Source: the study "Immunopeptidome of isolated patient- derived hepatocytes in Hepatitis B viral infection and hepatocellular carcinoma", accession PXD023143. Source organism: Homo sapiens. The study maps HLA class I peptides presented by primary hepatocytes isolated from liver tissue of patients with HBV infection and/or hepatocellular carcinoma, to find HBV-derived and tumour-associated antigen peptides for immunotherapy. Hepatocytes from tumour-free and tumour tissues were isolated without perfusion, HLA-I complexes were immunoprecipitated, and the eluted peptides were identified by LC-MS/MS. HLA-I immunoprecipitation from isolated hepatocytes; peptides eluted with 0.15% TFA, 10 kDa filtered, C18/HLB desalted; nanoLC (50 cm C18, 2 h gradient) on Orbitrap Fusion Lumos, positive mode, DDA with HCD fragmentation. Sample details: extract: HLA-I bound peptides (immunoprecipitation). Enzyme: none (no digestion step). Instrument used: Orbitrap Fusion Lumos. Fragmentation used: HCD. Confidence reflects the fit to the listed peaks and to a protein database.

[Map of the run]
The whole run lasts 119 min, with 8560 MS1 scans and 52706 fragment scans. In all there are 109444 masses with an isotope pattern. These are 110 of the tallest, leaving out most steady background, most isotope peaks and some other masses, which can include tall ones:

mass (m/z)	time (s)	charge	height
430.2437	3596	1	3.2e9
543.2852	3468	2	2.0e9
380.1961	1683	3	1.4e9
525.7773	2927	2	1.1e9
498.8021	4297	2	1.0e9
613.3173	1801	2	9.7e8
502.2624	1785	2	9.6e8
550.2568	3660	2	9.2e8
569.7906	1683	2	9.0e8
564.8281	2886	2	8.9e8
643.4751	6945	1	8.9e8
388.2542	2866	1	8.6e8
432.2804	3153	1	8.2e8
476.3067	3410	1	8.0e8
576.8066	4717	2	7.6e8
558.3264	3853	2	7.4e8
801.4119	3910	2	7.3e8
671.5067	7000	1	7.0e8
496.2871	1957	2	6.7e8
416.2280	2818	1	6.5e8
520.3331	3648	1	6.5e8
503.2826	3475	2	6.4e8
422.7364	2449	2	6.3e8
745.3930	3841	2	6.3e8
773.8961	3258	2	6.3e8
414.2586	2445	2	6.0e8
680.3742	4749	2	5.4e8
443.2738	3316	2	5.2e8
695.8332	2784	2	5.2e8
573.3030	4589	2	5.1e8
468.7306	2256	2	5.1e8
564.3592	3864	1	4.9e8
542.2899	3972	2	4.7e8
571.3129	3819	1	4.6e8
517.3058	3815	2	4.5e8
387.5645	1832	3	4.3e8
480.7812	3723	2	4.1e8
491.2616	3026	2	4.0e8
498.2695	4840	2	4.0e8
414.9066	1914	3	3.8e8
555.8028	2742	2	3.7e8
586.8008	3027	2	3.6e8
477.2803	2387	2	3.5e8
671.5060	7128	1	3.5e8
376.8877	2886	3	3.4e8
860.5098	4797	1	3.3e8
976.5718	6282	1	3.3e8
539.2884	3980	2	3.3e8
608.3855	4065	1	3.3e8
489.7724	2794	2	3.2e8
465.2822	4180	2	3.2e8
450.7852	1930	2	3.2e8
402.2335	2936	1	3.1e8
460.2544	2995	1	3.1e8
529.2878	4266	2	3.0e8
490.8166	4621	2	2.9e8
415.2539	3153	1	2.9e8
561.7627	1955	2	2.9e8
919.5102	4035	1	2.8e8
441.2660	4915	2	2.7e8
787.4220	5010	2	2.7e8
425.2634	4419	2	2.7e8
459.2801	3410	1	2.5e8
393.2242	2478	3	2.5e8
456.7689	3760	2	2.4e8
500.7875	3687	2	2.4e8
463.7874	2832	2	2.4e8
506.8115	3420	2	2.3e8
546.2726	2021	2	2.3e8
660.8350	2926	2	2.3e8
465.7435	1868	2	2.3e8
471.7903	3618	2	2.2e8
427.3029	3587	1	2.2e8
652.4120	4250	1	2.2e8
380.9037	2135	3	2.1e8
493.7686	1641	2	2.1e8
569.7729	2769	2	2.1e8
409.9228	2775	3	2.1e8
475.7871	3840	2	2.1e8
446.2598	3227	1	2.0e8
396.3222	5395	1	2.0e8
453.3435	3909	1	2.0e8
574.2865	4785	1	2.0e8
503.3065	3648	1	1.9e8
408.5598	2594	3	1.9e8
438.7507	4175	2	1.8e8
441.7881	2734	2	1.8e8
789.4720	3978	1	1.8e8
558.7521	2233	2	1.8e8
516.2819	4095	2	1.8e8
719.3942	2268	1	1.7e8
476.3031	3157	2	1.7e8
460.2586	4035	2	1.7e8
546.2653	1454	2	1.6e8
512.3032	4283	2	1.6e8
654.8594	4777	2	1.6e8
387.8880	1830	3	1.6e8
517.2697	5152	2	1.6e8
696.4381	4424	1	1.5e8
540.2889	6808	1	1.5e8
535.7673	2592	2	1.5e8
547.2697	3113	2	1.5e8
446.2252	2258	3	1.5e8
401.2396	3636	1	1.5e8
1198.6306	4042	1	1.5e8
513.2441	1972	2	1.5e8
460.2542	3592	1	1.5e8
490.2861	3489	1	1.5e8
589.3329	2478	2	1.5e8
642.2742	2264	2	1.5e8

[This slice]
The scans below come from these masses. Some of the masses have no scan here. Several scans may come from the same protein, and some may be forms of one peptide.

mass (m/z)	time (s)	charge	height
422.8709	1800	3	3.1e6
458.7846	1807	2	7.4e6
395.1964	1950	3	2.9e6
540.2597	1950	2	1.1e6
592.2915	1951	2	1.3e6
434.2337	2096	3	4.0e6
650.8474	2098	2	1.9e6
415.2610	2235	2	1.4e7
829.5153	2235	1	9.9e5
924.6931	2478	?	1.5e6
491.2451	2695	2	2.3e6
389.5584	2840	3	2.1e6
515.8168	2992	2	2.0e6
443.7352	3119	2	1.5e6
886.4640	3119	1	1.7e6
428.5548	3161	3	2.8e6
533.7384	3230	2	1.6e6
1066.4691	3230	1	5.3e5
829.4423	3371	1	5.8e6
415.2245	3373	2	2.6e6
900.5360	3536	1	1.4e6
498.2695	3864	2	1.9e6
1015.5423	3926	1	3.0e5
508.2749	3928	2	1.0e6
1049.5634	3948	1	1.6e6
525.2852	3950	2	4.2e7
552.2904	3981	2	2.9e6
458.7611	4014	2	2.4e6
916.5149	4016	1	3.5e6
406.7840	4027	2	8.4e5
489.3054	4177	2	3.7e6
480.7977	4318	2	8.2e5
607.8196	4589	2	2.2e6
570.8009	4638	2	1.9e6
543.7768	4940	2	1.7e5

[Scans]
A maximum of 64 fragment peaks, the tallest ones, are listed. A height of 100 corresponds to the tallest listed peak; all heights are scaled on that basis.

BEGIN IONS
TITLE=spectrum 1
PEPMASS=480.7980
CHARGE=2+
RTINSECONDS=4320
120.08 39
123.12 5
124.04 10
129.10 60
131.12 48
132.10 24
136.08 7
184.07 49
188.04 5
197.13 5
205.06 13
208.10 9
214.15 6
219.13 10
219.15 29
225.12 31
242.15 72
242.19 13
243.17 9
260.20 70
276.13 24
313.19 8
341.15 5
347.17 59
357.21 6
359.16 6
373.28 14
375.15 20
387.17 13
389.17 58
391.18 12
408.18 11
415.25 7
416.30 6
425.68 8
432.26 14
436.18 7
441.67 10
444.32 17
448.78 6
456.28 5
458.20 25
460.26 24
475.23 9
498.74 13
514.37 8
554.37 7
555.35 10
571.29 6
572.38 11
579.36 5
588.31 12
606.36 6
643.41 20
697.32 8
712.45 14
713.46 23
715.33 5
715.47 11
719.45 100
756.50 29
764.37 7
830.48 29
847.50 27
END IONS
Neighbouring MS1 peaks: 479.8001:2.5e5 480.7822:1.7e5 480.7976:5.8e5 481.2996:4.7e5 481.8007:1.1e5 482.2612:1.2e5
Marked peaks: {"y6": 719.45, "b2": 242.15, "y2": 260.20, "internal FQA": 347.17, "F immonium": 120.08, "b2-17": 225.12, "y7-17": 830.48, "y7": 847.50, "y1": 132.10, "internal FQAI": 460.26, "y4": 444.32, "y3": 373.28, "y2-18": 242.19, "b5": 588.31, "y5": 572.38, "y5-17": 555.35, "internal QFQA": 475.23, "y2-17": 243.17, "internal QAI": 313.19, "b7^2": 415.25, "b5-17": 571.29, "a2": 214.15}
Proposed peptide: LQFQAIKI
Certainty: 0.99

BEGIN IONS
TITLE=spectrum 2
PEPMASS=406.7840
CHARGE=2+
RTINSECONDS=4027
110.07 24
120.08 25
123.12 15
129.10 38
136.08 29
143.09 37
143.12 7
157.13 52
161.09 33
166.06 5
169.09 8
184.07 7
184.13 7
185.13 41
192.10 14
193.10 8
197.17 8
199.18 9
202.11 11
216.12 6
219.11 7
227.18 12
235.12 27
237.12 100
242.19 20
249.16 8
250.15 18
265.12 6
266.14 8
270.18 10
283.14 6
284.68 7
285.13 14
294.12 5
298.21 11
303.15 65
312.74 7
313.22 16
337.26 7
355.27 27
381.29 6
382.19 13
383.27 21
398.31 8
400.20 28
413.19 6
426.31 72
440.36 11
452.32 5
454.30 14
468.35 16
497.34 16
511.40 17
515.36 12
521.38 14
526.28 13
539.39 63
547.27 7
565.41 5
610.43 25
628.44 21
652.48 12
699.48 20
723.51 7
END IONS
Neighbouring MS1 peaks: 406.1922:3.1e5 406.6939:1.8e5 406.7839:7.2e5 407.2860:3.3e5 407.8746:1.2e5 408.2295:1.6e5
Marked peaks: {"b4": 426.31, "b5": 539.39, "a2": 157.13, "b2": 185.13, "y2": 161.09, "internal LKL": 355.27, "y6": 628.44, "y7": 699.48, "a5": 511.40, "internal ALK": 313.22, "internal LKLI": 468.35, "b5-18": 521.38, "b6": 652.48, "y5": 515.36, "b3": 298.21, "a4": 398.31, "b7": 723.51}
Proposed peptide: IALKLIAA
Certainty: 0.99

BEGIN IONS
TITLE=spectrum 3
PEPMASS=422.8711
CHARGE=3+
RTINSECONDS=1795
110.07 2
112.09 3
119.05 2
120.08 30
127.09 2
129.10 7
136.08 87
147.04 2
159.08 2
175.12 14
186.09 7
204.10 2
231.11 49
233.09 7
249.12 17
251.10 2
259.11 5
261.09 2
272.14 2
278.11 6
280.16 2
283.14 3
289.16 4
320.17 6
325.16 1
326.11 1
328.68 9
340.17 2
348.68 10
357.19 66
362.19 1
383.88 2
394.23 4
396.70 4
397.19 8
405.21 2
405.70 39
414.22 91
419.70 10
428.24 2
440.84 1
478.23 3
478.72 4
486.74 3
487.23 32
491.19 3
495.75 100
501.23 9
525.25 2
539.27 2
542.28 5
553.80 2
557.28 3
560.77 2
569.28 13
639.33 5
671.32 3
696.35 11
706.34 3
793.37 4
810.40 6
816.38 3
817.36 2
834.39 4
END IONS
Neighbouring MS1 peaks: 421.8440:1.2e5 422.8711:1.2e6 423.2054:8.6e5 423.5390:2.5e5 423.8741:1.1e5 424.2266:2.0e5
Marked peaks: {"y8^2": 495.75, "y7^2": 414.22, "Y immonium": 136.08, "y6^2": 357.19, "y7-17^2": 405.70, "y8-17^2": 487.23, "F immonium": 120.08, "a2": 249.12, "y1": 175.12, "y9^2": 569.28, "y6-17": 696.35, "y6-17^2": 348.68, "y5^2": 328.68, "y5-17^2": 320.17, "internal YN": 278.11, "y7-17": 810.40, "y5-17": 639.33, "b2-18": 259.11, "y4-17": 542.28, "y2": 289.16, "R-17 immonium": 112.09, "y3-17": 428.24, "y2-17": 272.14, "y4^2": 280.16, "y9-17^2": 560.77}
Proposed peptide: EFYNGPNRNR
Certainty: 0.99

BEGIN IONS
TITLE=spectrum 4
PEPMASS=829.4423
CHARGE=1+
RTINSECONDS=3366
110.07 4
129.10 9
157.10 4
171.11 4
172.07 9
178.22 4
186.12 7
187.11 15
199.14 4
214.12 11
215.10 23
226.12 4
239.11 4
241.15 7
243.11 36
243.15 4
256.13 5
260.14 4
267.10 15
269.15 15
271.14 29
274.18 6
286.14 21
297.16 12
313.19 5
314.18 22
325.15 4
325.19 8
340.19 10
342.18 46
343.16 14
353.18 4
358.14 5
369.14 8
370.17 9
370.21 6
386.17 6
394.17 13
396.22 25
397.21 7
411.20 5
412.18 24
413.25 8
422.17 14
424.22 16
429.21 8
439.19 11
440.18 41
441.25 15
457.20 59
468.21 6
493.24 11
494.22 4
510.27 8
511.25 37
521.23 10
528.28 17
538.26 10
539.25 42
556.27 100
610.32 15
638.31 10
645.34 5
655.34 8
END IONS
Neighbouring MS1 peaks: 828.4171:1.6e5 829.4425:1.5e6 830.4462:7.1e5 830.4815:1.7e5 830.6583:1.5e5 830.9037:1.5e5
Marked peaks: {"b6": 556.27, "b5": 457.20, "internal VAGN": 342.18, "b6-17": 539.25, "b5-17": 440.18, "internal AGN": 243.11, "internal GNV": 271.14, "b2": 215.10, "b3": 286.14, "a6": 528.28, "a2": 187.11, "b4": 343.16, "b5-18": 439.19, "b7-17": 638.31, "b6-18": 538.26, "b7": 655.34, "a5": 429.21, "internal GNVV": 370.21, "y3": 274.18, "internal NVV": 313.19, "b4-18": 325.15, "y2-18": 157.10}
Proposed peptide: DVAGNVVGV
Certainty: 0.99

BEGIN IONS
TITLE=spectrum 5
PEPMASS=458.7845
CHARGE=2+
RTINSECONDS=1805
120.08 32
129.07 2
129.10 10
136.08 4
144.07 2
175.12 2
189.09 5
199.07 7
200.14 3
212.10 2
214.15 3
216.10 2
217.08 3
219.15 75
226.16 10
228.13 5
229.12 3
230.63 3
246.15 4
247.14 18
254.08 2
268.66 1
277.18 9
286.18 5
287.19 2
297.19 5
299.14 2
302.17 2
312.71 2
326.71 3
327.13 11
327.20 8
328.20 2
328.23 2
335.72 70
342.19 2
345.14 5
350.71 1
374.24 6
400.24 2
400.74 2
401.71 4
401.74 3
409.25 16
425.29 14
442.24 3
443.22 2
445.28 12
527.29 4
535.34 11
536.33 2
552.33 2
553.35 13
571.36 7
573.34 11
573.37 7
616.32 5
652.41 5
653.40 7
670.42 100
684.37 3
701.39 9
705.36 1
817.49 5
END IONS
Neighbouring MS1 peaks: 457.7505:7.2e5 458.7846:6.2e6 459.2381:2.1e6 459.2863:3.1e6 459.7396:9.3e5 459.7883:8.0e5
Marked peaks: {"y6": 670.42, "a2": 219.15, "y6^2": 335.72, "F immonium": 120.08, "b2": 247.14, "y7^2": 409.25, "internal PKAK": 425.29, "internal PKAKQ": 553.35, "y4": 445.28, "internal PK": 226.16, "y6-17^2": 327.20, "y6-17": 653.40, "y5": 573.37, "y3": 374.24, "b4-17^2": 228.13, "y7": 817.49, "internal PKA": 297.19, "y2": 246.15, "y2-17": 229.12, "internal KA": 200.14, "b7^2": 400.24, "y5^2": 287.19, "internal AKQ": 328.20, "internal KAK": 328.23, "y7-17^2": 400.74}
Proposed peptide: VFPKAKQV
Certainty: 0.99

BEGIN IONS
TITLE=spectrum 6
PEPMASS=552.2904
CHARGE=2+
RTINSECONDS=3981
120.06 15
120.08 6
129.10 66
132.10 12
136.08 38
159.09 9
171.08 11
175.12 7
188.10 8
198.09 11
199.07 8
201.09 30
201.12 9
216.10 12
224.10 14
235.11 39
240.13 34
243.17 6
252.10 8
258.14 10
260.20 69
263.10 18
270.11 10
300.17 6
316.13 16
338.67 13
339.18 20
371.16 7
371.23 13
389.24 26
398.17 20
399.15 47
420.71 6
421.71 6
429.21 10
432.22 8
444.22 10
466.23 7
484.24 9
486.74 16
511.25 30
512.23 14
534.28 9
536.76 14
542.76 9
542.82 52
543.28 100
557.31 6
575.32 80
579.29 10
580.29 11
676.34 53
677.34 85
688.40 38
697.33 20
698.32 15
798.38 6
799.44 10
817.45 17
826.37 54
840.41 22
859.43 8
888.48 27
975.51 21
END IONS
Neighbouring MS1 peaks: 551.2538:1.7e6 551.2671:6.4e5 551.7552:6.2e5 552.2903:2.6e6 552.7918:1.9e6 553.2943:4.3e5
Marked peaks: {"precursor-18^2": 543.28, "y4": 575.32, "y2": 260.20, "b7-18": 826.37, "b4-17": 399.15, "y5": 688.40, "internal EK-18": 240.13, "internal AE": 201.09, "b5-18": 511.25, "y7": 888.48, "y3": 389.24, "y8": 975.51, "b6-18": 697.33, "b4-18": 398.17, "y6": 817.45, "b8^2": 486.74, "internal WE": 316.13, "b6-17": 698.32, "b5-17": 512.23, "y3-18": 371.23, "y1": 132.10, "b2": 216.10, "b2-18": 198.09, "b3-17": 270.11, "internal EIW": 429.21, "internal EK": 258.14, "internal WEK": 444.22, "y6-18": 799.44, "W immonium": 159.09, "b2-17": 199.07, "a2": 188.10, "y2-17": 243.17, "internal IW": 300.17, "y4-18": 557.31}
Proposed peptide: QSAEIWEKL
Certainty: 0.99

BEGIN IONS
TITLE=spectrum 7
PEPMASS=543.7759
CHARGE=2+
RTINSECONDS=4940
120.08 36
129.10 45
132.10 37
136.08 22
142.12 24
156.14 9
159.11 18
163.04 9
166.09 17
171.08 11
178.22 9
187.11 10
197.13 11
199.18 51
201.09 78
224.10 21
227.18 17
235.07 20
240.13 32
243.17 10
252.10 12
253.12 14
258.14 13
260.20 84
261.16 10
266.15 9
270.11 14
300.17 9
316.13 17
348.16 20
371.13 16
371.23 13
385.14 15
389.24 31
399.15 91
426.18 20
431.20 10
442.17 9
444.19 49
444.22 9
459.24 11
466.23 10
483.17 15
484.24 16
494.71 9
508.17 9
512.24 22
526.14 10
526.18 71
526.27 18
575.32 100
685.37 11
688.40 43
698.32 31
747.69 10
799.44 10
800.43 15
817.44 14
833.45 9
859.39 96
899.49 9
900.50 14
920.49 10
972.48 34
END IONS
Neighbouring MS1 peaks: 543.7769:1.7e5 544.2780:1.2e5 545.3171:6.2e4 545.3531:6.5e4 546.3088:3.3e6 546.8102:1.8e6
Relative to scan 6, this peptide measures about 17.03 Da lighter. Shared peaks include that scan's y1, y2, y3, y4, y5 and y6.
Marked peaks: {"y4": 575.32, "b4": 399.15, "y2": 260.20, "y5": 688.40, "y1": 132.10, "b6": 698.32, "y3": 389.24, "b5": 512.24, "a5": 484.24, "y6": 817.44, "b3": 270.11, "y3-18": 371.23, "b3-18": 252.10, "a2": 171.08, "y2-17": 243.17, "y6-18": 799.44}
Proposed peptide: [Gln->pyro-Glu]-QSAEIWEKL
Certainty: 0.99

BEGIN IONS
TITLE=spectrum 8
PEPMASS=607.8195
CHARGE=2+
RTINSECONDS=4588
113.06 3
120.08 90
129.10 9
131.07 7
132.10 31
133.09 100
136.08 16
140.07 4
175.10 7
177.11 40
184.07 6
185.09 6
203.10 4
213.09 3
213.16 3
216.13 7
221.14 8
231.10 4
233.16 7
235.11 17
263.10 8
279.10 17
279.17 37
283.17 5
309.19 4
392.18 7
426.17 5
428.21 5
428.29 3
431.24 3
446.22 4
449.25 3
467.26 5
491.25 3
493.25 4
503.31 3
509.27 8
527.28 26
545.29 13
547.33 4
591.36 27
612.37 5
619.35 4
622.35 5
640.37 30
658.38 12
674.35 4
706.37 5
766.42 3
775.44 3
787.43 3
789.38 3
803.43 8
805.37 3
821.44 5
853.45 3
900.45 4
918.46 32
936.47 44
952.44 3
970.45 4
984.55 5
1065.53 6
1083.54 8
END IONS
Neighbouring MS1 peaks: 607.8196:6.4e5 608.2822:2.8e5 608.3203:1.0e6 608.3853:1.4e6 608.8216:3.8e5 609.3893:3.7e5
Marked peaks: {"F immonium": 120.08, "b8": 936.47, "y2": 279.17, "b8-18": 918.46, "y1": 132.10, "b6-18": 640.37, "b5-18": 527.28, "internal DF-28": 235.11, "internal YD": 279.10, "Y immonium": 136.08, "b5": 545.29, "b6": 658.38, "internal DF": 263.10, "b7-18": 803.43, "b9": 1083.54, "internal IYD": 392.18, "internal SK": 216.13, "b9-18": 1065.53, "b7": 821.44, "b4-18": 428.21, "internal YDF": 426.17, "b4": 446.22, "a2": 203.10, "b2": 231.10, "y7^2": 449.25, "b2-18": 213.09, "internal VI": 213.16, "internal SKVI": 428.29}
Proposed peptide: ETSKVIYDFI
Certainty: 0.99

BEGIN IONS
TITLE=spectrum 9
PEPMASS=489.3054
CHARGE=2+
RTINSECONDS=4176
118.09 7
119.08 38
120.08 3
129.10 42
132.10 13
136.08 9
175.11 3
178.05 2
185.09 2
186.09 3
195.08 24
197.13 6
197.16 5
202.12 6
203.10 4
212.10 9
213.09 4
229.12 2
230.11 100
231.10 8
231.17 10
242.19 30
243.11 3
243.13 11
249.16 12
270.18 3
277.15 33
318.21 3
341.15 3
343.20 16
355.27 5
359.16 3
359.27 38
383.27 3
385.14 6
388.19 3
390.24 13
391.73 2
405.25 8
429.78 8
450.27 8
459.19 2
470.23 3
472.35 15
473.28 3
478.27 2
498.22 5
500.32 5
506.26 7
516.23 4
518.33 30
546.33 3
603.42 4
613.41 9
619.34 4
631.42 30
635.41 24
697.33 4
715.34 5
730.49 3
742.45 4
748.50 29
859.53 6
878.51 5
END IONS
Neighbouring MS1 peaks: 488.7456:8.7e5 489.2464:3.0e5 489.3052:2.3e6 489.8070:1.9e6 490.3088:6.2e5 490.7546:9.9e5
Marked peaks: {"b2": 230.11, "y3": 359.27, "internal IYIK": 518.33, "y6": 748.50, "y5": 635.41, "b3": 343.20, "y4": 472.35, "internal IYI": 390.24, "y2": 231.17, "b2-18": 212.10, "Y immonium": 136.08, "internal YIK": 405.25, "b4": 506.26, "y1": 118.09, "a2": 202.12, "y7-17": 859.53, "internal IKL": 355.27, "b2-17": 213.09, "b5": 619.34, "y5^2": 318.21, "a4": 478.27}
Proposed peptide: TQIYIKLV
Certainty: 0.99

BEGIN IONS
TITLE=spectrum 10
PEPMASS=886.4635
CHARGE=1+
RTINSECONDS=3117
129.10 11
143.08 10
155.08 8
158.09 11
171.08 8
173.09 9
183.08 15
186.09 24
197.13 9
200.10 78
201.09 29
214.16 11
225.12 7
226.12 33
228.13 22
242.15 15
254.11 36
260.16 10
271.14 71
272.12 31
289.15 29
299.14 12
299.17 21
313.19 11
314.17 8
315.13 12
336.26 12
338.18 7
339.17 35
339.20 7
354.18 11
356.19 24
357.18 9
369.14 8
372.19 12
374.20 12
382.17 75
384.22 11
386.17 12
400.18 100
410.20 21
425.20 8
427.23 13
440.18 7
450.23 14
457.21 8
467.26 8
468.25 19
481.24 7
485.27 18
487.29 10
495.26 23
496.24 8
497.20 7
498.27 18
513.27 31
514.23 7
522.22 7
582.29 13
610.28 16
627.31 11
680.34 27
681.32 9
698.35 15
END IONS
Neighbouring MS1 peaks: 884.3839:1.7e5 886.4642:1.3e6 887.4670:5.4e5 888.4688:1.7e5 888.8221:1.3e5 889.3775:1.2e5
Marked peaks: {"b4": 400.18, "b4-18": 382.17, "internal AAQ": 271.14, "b3": 272.12, "b5": 513.27, "b2": 201.09, "b7-18": 680.34, "y4-18": 356.19, "b5-18": 495.26, "internal INA": 299.17, "a5": 485.27, "b6-17": 610.28, "y3-18": 242.15, "b7": 698.35, "internal AQIN": 427.23, "y4": 374.20, "a4": 372.19, "internal AQI": 313.19, "internal AAQI": 384.22, "b6": 627.31, "y3": 260.16, "y5": 487.29, "a2": 173.09, "b7-17": 681.32, "y4-17": 357.18, "b5-17": 496.24}
Proposed peptide: EAAQINAGL
Certainty: 0.99

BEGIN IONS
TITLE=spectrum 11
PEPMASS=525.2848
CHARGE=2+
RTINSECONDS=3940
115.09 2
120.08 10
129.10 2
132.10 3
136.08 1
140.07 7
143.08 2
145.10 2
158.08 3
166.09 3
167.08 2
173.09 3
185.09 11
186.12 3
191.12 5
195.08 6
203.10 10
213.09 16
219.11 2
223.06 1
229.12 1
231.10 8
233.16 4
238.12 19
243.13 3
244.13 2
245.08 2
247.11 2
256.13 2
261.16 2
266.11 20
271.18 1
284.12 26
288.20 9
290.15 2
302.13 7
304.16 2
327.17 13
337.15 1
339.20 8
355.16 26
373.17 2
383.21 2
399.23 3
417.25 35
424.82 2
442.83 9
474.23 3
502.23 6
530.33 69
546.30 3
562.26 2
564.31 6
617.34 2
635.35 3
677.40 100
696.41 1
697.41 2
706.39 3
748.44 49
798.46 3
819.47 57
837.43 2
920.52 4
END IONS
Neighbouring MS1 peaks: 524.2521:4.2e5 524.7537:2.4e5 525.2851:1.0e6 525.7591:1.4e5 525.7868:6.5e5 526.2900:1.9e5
Marked peaks: {"y5": 677.40, "y4": 530.33, "y7": 819.47, "y6": 748.44, "y3": 417.25, "b3-18": 284.12, "b4-18": 355.16, "b2-18": 213.09, "a2": 203.10, "F immonium": 120.08, "y2": 288.20, "b2": 231.10, "y5^2": 339.20, "b3": 302.13, "b5-18": 502.23, "internal AF-28": 191.12, "y8": 920.52, "internal FI-28": 233.16, "y1": 132.10, "y3-18": 399.23, "internal FIER": 546.30, "internal TA": 173.09, "internal IE": 243.13, "internal AA": 143.08, "b4": 373.17, "internal TA-28": 145.10, "internal TAA": 244.13, "internal AF": 219.11, "internal AAF": 290.15, "internal AA-28": 115.09, "internal FI": 261.16, "y2-17": 271.18}
Proposed peptide: ETAAFIERL
Certainty: 0.99

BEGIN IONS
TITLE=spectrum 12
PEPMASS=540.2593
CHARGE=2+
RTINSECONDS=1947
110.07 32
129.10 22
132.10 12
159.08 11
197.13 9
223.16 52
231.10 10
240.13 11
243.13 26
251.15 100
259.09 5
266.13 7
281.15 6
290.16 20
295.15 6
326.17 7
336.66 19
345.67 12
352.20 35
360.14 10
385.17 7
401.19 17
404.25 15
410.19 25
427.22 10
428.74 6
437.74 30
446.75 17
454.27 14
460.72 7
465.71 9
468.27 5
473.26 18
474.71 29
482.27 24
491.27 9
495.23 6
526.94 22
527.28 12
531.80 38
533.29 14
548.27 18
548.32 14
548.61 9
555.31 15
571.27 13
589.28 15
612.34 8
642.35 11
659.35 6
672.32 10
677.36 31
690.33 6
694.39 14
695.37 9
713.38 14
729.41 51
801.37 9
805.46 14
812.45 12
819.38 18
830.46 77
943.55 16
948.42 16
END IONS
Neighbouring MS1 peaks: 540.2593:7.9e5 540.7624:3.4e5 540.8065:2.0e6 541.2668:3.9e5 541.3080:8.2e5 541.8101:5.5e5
Marked peaks: {"H immonium": 110.07, "b8^2": 474.71, "y2-18": 243.13, "b7^2": 410.19, "b6-18^2": 336.66, "b7": 819.38, "b7-18^2": 401.19, "b8": 948.42, "b5": 589.28, "b5-18": 571.27, "b6^2": 345.67, "y1": 132.10, "b6-18": 672.32, "internal TEE": 360.14, "b7-18": 801.37, "b8-18^2": 465.71, "b2": 266.13, "b3-18": 385.17, "b5^2": 295.15, "b6": 690.33}
Proposed peptide: HQHSVTEEI
Certainty: 0.99

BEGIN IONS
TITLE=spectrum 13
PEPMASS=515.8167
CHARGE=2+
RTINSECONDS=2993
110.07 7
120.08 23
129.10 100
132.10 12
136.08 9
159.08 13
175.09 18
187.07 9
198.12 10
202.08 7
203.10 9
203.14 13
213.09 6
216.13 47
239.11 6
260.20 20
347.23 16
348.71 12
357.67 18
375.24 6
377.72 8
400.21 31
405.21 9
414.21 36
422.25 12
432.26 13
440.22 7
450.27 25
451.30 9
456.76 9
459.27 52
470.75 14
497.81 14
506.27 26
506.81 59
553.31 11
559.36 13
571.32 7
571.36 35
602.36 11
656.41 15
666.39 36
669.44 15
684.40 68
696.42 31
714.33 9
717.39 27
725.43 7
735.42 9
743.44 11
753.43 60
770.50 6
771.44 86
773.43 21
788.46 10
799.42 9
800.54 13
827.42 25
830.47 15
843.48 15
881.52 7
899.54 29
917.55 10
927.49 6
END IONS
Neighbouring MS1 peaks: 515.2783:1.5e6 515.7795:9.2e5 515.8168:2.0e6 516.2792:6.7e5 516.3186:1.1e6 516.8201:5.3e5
Marked peaks: {"b7": 771.44, "b6": 684.40, "b7-18": 753.43, "precursor-18^2": 506.81, "b6-18": 666.39, "b8": 899.54, "b8^2": 450.27, "y2": 260.20, "y3": 347.23, "a6": 656.41, "y7": 800.54, "y1": 132.10, "a7": 743.44, "b5-18": 553.31, "y8^2": 451.30, "a2": 203.10, "b5": 571.32, "b4-18": 440.22, "b8-18": 881.52, "b2-18": 213.09}
Proposed peptide: ETARLLSKL
Certainty: 0.99

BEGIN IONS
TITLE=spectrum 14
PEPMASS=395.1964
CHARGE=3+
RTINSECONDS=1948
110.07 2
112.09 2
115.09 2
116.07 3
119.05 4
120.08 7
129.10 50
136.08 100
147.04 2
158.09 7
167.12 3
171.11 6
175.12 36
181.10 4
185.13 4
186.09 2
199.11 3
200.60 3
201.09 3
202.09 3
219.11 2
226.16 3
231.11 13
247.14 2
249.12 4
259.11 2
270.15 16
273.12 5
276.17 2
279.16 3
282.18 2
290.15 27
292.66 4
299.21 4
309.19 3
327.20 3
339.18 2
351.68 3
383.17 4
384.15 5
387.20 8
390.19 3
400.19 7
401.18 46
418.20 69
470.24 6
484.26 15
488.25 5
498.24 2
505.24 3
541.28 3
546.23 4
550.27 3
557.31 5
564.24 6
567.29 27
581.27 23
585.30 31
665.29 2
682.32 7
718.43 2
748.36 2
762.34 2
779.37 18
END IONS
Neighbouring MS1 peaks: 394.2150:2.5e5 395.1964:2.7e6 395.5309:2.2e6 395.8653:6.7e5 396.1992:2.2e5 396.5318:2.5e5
Marked peaks: {"Y immonium": 136.08, "y3": 418.20, "y3-17": 401.18, "y1": 175.12, "b5-18": 585.30, "y2": 290.15, "y4": 581.27, "y6": 779.37, "b4-18": 484.26, "b3-18": 387.20, "y3-18": 400.19, "F immonium": 120.08, "y5": 682.32, "y1-17": 158.09, "y4-17": 564.24, "internal PT-28": 171.11, "y2-17": 273.12, "internal PT-18": 181.10, "a2": 249.12, "y6^2": 390.19, "internal PT": 199.11, "y3-17^2": 201.09, "internal KPT": 327.20, "internal KPT-18": 309.19, "y3-18^2": 200.60, "internal KP": 226.16, "y5-17": 665.29, "b2-18": 259.11, "y6-17": 762.34, "R-17 immonium": 112.09, "internal FK": 276.17, "b6-18": 748.36}
Proposed peptide: EFKPTYQDR
Certainty: 0.99

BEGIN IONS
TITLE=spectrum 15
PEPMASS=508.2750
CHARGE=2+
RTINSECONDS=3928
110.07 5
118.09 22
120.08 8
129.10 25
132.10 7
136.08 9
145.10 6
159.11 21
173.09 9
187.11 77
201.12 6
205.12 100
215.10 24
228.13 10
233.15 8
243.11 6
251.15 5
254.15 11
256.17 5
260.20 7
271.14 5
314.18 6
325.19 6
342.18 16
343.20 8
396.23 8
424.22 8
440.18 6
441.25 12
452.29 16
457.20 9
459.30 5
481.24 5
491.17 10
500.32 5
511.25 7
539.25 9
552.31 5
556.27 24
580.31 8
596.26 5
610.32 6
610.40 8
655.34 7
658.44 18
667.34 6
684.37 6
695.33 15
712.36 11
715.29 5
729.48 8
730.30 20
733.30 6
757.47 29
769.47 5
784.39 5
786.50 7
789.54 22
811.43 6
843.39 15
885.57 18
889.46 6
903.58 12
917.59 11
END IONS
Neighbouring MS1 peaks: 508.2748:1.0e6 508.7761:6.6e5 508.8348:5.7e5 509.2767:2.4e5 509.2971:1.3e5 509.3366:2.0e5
Compared with scan 4, this peptide measures about 186.10 Da heavier. The peaks in common include scan 4's b2, b5, b6 and b7.
Marked peaks: {"y2": 205.12, "a2": 187.11, "b2": 215.10, "b6": 556.27, "y1": 118.09, "internal VAGN": 342.18, "b8-17": 695.33, "b8": 712.36, "internal VAG": 228.13, "b6-17": 539.25, "b5": 457.20, "y4-18": 343.20, "b7": 655.34, "b9": 811.43, "internal AGN": 243.11, "b5-17": 440.18, "a8": 684.37, "internal GNV": 271.14, "internal VVG": 256.17}
Proposed peptide: DVAGNVVGVSV
Certainty: 0.99

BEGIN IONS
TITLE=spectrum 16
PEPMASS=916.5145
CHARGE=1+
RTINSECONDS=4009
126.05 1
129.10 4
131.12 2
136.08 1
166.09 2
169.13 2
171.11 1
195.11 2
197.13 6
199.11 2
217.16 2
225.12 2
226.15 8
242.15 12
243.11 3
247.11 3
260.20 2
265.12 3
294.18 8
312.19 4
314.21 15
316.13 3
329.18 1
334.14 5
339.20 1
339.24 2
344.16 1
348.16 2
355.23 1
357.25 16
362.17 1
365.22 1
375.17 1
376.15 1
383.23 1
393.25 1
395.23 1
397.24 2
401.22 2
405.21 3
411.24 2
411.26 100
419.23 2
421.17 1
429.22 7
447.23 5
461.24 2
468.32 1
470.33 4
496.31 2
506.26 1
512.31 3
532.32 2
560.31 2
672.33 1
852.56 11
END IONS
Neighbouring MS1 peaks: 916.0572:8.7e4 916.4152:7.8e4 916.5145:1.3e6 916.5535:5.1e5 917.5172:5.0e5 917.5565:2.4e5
Marked peaks: {"y4": 411.26, "y3": 314.21, "b2": 242.15, "internal PPV": 294.18, "internal PV": 197.13, "b3": 405.21, "internal YT": 265.12, "y5": 512.31, "internal PP": 195.11, "y2": 217.16, "internal PV-28": 169.13, "internal TP": 199.11, "y4-18": 393.25, "internal YTP-18": 344.16, "Y immonium": 136.08, "b4": 506.26, "internal YTP": 362.17, "internal TP-28": 171.11, "internal TPPV": 395.23}
Proposed peptide: LQYTPPVV
Certainty: 0.99

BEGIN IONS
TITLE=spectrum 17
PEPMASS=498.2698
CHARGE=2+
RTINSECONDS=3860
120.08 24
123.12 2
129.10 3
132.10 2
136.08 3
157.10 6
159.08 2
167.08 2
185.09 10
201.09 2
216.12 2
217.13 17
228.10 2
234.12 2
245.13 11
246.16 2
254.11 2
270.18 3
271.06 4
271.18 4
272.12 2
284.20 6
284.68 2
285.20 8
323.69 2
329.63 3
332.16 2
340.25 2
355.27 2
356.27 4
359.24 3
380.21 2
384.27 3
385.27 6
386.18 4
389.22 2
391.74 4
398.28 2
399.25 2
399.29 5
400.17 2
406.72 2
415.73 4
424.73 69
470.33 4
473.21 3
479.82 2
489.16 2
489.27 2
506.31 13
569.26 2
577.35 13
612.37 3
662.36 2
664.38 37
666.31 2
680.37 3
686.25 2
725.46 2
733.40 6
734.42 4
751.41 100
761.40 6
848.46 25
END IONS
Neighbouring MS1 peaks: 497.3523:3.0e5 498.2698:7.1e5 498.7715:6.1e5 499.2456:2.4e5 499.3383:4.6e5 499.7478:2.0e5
Marked peaks: {"y7": 751.41, "y8^2": 424.73, "y6": 664.38, "y8": 848.46, "F immonium": 120.08, "a2": 217.13, "y5": 577.35, "y4": 506.31, "b2": 245.13, "internal PS": 185.09, "y7-18": 733.40, "internal PS-28": 157.10, "y8-18^2": 415.73, "y3": 359.24, "b3": 332.16, "y2": 246.16, "y6-18^2": 323.69, "internal PSS-18": 254.11, "internal SA": 159.08, "precursor-18^2": 489.27, "internal PSS": 272.12, "internal PS-18": 167.08}
Proposed peptide: FPSSAFLRA
Certainty: 0.99

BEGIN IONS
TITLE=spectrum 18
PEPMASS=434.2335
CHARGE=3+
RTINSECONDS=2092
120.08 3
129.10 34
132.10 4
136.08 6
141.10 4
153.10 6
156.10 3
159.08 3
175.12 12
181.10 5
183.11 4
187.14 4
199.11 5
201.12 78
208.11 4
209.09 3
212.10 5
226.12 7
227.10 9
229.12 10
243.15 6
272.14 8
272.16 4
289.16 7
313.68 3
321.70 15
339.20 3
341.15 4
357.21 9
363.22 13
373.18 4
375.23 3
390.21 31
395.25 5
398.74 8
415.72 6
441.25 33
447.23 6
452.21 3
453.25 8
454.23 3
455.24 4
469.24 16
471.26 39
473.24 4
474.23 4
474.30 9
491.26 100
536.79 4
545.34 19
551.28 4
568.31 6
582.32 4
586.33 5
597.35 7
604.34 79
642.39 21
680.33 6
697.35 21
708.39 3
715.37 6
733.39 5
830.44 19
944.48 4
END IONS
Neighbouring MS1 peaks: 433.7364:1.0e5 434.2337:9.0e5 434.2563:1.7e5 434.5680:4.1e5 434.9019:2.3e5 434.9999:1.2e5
Marked peaks: {"y4": 491.26, "y5": 604.34, "a2": 201.12, "b4": 471.26, "y3": 390.21, "b6": 697.35, "y7": 830.44, "internal KNPE": 469.24, "y1": 175.12, "b2": 229.12, "internal PE": 227.10, "b3": 357.21, "y2-17": 272.14, "b4-18": 453.25, "y2": 289.16, "y6-18": 715.37, "b5": 568.31, "internal KN": 243.15, "b6-17": 680.33, "y7^2": 415.72, "y6": 733.39, "internal PE-28": 199.11, "y5-18": 586.33, "internal NP": 212.10, "internal NPE": 341.15, "y4-17": 474.23, "y8": 944.48, "y3-17": 373.18, "b5-17": 551.28, "y9^2": 536.79, "y4-18": 473.24, "internal PE-18": 209.09, "b3-18": 339.20, "b4-17": 454.23}
Proposed peptide: DIKNPEITTNR
Certainty: 0.99

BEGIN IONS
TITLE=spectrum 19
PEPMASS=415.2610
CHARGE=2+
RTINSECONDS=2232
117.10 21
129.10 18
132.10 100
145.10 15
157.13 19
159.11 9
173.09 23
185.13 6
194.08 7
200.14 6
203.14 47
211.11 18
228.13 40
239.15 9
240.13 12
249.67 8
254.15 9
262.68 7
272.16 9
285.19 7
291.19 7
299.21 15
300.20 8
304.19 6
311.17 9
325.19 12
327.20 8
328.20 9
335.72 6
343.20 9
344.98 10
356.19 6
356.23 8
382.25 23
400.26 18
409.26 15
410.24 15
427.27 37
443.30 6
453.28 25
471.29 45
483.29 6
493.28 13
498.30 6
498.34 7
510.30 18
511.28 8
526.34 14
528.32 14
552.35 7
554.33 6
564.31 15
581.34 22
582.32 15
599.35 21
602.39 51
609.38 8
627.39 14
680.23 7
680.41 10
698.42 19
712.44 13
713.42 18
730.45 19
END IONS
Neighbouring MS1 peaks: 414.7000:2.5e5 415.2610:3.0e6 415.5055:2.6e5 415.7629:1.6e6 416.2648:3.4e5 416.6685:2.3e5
Marked peaks: {"y1": 132.10, "y6": 602.39, "y2": 203.14, "b2": 228.13, "b4": 427.27, "internal TA": 173.09, "b7": 698.42, "y7": 730.45, "y7-17": 713.42, "internal KAVT": 400.26, "b2-17": 211.11, "b4-18": 409.26, "internal TA-28": 145.10, "internal KAV": 299.21, "b4-17": 410.24, "b6": 627.39, "b5": 526.34, "y7-18": 712.44, "b7-18": 680.41, "internal AVTA": 343.20, "internal QKA": 328.20, "internal AVT": 272.16, "internal AVT-18": 254.15, "b3": 356.23, "b6-18": 609.38, "a5": 498.34, "y3": 304.19, "y2-18": 185.13, "a2": 200.14}
Proposed peptide: VQKAVTAI
Certainty: 0.99

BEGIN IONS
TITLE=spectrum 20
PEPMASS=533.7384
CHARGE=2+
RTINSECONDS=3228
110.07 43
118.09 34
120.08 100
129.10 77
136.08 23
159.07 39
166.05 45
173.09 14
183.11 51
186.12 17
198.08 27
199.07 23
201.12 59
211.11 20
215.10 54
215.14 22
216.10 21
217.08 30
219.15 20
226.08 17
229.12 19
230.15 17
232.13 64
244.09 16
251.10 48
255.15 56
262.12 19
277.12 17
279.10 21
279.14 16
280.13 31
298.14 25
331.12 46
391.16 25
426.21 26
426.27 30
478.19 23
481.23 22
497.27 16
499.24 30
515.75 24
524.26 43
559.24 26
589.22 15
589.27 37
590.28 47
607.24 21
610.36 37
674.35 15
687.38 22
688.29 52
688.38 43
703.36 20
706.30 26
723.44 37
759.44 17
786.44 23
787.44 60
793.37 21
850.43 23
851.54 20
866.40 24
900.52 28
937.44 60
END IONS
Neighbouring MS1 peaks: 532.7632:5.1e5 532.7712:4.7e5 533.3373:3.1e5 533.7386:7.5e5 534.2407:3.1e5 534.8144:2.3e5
Marked peaks: {"F immonium": 120.08, "y2": 232.13, "a2": 201.12, "y2-17": 215.10, "b6-18": 688.29, "internal SEN": 331.12, "y1": 118.09, "b6": 706.30, "b5": 559.24, "internal ENF": 391.16, "b3-18": 298.14, "internal SENF": 478.19, "b2-18": 211.11, "b2": 229.12}
Proposed peptide: EVSENFENV
Certainty: 0.99

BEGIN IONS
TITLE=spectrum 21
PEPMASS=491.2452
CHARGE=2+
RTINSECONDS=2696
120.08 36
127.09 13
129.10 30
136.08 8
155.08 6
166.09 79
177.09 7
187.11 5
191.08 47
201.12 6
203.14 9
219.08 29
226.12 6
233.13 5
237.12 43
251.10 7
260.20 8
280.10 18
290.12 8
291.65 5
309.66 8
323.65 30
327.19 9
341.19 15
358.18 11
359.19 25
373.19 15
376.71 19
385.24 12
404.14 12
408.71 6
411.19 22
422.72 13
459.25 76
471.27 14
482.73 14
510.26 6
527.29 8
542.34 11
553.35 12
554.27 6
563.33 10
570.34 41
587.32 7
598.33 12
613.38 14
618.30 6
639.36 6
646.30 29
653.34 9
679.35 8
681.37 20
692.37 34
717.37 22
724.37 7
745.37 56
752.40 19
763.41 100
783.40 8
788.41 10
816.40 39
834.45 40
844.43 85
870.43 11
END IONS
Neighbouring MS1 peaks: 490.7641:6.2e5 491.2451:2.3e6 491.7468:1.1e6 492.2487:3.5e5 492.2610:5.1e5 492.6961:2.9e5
Marked peaks: {"y7": 763.41, "y1": 166.09, "precursor-64^2": 459.25, "b7": 745.37, "a2": 191.08, "y2": 237.12, "y8": 834.45, "b8": 816.40, "F immonium": 120.08, "y6": 692.37, "b6^2": 323.65, "b6": 646.30, "b2": 219.08, "a7": 717.37, "b7-64": 681.37, "b8-64": 752.40, "b7^2": 373.19, "precursor-17^2": 482.73, "a8": 788.41, "y5": 563.33, "b3": 290.12, "b3-64": 226.12, "b8^2": 408.71, "b2-64": 155.08, "a6": 618.30}
Proposed peptide: M[Oxidation]AAERAVAF
Certainty: 0.99

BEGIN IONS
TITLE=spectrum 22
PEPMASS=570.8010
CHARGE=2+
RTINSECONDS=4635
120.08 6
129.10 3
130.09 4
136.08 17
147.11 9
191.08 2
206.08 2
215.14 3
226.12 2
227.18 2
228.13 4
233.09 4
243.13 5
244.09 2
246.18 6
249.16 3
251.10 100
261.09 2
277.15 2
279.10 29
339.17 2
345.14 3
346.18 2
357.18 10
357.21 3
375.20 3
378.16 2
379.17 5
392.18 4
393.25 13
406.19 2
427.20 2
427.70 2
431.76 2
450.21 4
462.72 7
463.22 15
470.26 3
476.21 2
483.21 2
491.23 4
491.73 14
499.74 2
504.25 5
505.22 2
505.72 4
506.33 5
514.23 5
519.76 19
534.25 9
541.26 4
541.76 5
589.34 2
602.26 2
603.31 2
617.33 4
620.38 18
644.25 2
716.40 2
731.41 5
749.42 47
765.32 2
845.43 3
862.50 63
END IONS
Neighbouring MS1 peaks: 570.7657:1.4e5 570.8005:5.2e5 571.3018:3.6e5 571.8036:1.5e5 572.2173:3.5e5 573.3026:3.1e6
Marked peaks: {"a2": 251.10, "y7": 862.50, "y6": 749.42, "b2": 279.10, "y5": 620.38, "Y immonium": 136.08, "y3": 393.25, "internal LEN": 357.18, "y1": 147.11, "F immonium": 120.08, "y2": 246.18, "internal LE": 243.13, "y4": 506.33, "y6-18": 731.41, "internal ENIF": 504.25, "internal NI": 228.13, "y1-17": 130.09, "b3": 392.18, "internal LENI": 470.26, "internal NIF": 375.20, "internal LE-28": 215.14, "y1-18": 129.10, "internal YL-28": 249.16, "internal EN": 244.09, "b2-18": 261.09, "internal LEN-18": 339.17, "internal YLE": 406.19, "internal YL": 277.15, "y7^2": 431.76}
Proposed peptide: DYLENIFVK
Certainty: 0.99

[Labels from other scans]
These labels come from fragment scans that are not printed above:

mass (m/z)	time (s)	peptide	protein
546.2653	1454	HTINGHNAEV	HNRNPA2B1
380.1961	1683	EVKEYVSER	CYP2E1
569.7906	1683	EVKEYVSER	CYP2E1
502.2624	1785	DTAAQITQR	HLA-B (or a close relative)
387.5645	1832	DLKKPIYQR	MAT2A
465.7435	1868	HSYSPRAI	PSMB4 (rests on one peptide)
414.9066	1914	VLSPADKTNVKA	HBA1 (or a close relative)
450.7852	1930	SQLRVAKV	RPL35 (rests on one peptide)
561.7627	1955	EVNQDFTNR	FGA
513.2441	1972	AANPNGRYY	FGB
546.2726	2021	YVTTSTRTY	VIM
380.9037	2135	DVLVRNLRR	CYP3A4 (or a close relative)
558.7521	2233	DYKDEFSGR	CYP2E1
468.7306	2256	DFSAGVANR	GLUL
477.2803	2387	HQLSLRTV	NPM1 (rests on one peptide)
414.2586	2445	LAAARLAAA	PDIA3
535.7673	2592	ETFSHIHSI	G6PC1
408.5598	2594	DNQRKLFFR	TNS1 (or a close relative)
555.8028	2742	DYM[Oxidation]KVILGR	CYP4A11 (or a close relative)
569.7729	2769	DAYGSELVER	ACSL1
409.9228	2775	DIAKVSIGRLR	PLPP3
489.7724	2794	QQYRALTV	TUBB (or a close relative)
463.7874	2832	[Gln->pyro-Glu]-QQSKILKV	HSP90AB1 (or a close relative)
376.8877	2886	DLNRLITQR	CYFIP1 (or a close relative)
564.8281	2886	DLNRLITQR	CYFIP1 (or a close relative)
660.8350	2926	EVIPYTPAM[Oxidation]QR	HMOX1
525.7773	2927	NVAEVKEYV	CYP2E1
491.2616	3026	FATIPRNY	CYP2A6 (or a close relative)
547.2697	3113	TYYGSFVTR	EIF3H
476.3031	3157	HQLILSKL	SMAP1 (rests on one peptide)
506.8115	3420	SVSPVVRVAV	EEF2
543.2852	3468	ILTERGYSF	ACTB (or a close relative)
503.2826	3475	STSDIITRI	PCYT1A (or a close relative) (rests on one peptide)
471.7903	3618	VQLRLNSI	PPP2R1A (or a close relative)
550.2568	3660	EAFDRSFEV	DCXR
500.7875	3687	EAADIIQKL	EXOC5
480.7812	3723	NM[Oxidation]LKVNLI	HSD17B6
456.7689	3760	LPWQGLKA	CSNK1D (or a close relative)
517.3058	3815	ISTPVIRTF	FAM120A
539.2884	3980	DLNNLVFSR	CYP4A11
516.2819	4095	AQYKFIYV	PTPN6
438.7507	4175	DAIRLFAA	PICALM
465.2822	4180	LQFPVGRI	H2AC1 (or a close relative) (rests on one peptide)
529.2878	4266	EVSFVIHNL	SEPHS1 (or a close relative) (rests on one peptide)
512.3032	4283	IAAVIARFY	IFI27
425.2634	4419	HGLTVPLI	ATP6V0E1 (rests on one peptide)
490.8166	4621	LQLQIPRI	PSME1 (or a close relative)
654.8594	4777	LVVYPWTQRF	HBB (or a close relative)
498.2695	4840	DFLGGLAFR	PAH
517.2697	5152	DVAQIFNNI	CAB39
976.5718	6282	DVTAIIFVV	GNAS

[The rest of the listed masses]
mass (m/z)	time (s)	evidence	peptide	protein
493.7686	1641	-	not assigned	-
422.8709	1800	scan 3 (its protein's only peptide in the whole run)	EFYNGPNRNR	SLC16A4 (rests on one peptide)
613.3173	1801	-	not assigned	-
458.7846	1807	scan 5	VFPKAKQV	DDX21
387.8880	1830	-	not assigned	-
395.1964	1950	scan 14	EFKPTYQDR	ATP1B1
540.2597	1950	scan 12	HQHSVTEEI	UBR2
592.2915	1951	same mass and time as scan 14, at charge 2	EFKPTYQDR	ATP1B1
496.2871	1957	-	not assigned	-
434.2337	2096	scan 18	DIKNPEITTNR	WASL
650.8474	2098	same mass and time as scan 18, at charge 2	DIKNPEITTNR	WASL
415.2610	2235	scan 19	VQKAVTAI	TRRAP
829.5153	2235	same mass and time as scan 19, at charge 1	VQKAVTAI	TRRAP
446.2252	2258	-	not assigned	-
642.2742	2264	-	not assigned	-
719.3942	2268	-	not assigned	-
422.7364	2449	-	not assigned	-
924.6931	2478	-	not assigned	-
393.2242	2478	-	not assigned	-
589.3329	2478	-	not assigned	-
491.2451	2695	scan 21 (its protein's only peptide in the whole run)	M[Oxidation]AAERAVAF	NR2F6 (rests on one peptide)
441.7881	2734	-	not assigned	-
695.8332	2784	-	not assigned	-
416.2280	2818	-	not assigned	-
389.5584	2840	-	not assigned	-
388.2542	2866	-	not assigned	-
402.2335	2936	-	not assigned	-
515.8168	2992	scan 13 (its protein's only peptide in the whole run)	ETARLLSKL	GMIP (rests on one peptide)
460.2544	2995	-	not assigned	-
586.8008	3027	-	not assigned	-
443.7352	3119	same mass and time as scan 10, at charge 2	EAAQINAGL	TRRAP
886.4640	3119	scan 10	EAAQINAGL	TRRAP
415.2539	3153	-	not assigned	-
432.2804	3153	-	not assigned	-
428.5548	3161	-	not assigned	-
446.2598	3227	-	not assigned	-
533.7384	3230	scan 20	EVSENFENV	TRRAP
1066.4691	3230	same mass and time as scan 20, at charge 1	EVSENFENV	TRRAP
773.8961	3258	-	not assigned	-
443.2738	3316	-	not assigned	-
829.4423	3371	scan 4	DVAGNVVGV	EMC10
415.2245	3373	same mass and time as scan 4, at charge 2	DVAGNVVGV	EMC10
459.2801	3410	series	probably a PEG-type polymer or detergent, in a series with steps of C2H4O	-
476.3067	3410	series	probably a PEG-type polymer or detergent, in a series with steps of C2H4O	-
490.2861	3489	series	probably a PEG-type polymer or detergent, in a series with steps of C2H4O	-
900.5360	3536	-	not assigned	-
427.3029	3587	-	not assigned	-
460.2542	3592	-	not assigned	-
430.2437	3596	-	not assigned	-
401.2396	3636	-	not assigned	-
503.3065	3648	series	probably a PEG-type polymer or detergent, in a series with steps of C2H4O	-
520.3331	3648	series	probably a PEG-type polymer or detergent, in a series with steps of C2H4O	-
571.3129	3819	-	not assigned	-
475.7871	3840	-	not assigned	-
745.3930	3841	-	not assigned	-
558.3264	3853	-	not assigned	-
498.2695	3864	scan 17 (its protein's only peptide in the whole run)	FPSSAFLRA	DCTN1 (rests on one peptide)
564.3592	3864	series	probably a PEG-type polymer or detergent, in a series with steps of C2H4O	-
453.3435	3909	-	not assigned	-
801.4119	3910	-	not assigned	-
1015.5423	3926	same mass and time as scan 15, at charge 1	DVAGNVVGVSV	EMC10
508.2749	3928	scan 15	DVAGNVVGVSV	EMC10
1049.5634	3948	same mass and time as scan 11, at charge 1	ETAAFIERL	EMC10
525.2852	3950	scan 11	ETAAFIERL	EMC10
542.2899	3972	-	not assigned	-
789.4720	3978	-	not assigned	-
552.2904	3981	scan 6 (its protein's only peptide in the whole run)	QSAEIWEKL	RSRC2 (rests on one peptide)
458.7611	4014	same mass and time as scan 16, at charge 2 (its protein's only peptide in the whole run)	LQYTPPVV	CCNT1 (rests on one peptide)
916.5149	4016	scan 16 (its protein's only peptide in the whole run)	LQYTPPVV	CCNT1 (rests on one peptide)
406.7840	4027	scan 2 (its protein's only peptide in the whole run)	IALKLIAA	REPS2 (rests on one peptide)
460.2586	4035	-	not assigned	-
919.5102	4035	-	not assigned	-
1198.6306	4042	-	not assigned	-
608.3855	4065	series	probably a PEG-type polymer or detergent, in a series with steps of C2H4O	-
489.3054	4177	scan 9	TQIYIKLV	TRRAP
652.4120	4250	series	probably a PEG-type polymer or detergent, in a series with steps of C2H4O	-
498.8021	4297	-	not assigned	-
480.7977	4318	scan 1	LQFQAIKI	TRRAP
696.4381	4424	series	probably a PEG-type polymer or detergent, in a series with steps of C2H4O	-
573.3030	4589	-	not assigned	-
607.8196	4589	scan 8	ETSKVIYDFI	WASL
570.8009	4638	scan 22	DYLENIFVK	TRRAP
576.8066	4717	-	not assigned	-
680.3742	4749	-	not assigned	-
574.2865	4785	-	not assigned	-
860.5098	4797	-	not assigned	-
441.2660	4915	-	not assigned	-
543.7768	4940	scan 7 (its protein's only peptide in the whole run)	[Gln->pyro-Glu]-QSAEIWEKL	RSRC2 (rests on one peptide)
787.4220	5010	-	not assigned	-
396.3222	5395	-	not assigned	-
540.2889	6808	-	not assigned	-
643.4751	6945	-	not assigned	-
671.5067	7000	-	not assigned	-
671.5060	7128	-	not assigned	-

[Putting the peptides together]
- Scans 1, 9, 10, 19, 20 and 22: 6 peptides of Transformation/transcription domain-associated protein (TRRAP, Q9Y4A5). These scans cover residues 44-52, 586-593, 1638-1645, 2945-2953, 3161-3169 and 3811-3818 of its 3859 residues.
- Scans 4, 11 and 15: 3 peptides of ER membrane protein complex subunit 10 (EMC10, Q5UCC4). These scans cover residues 151-161 and 197-205 of its 262 residues.
- Scans 8 and 18: 2 peptides of Actin nucleation-promoting factor WASL (WASL, O00401). These scans cover residues 163-173 and 250-259 of its 505 residues.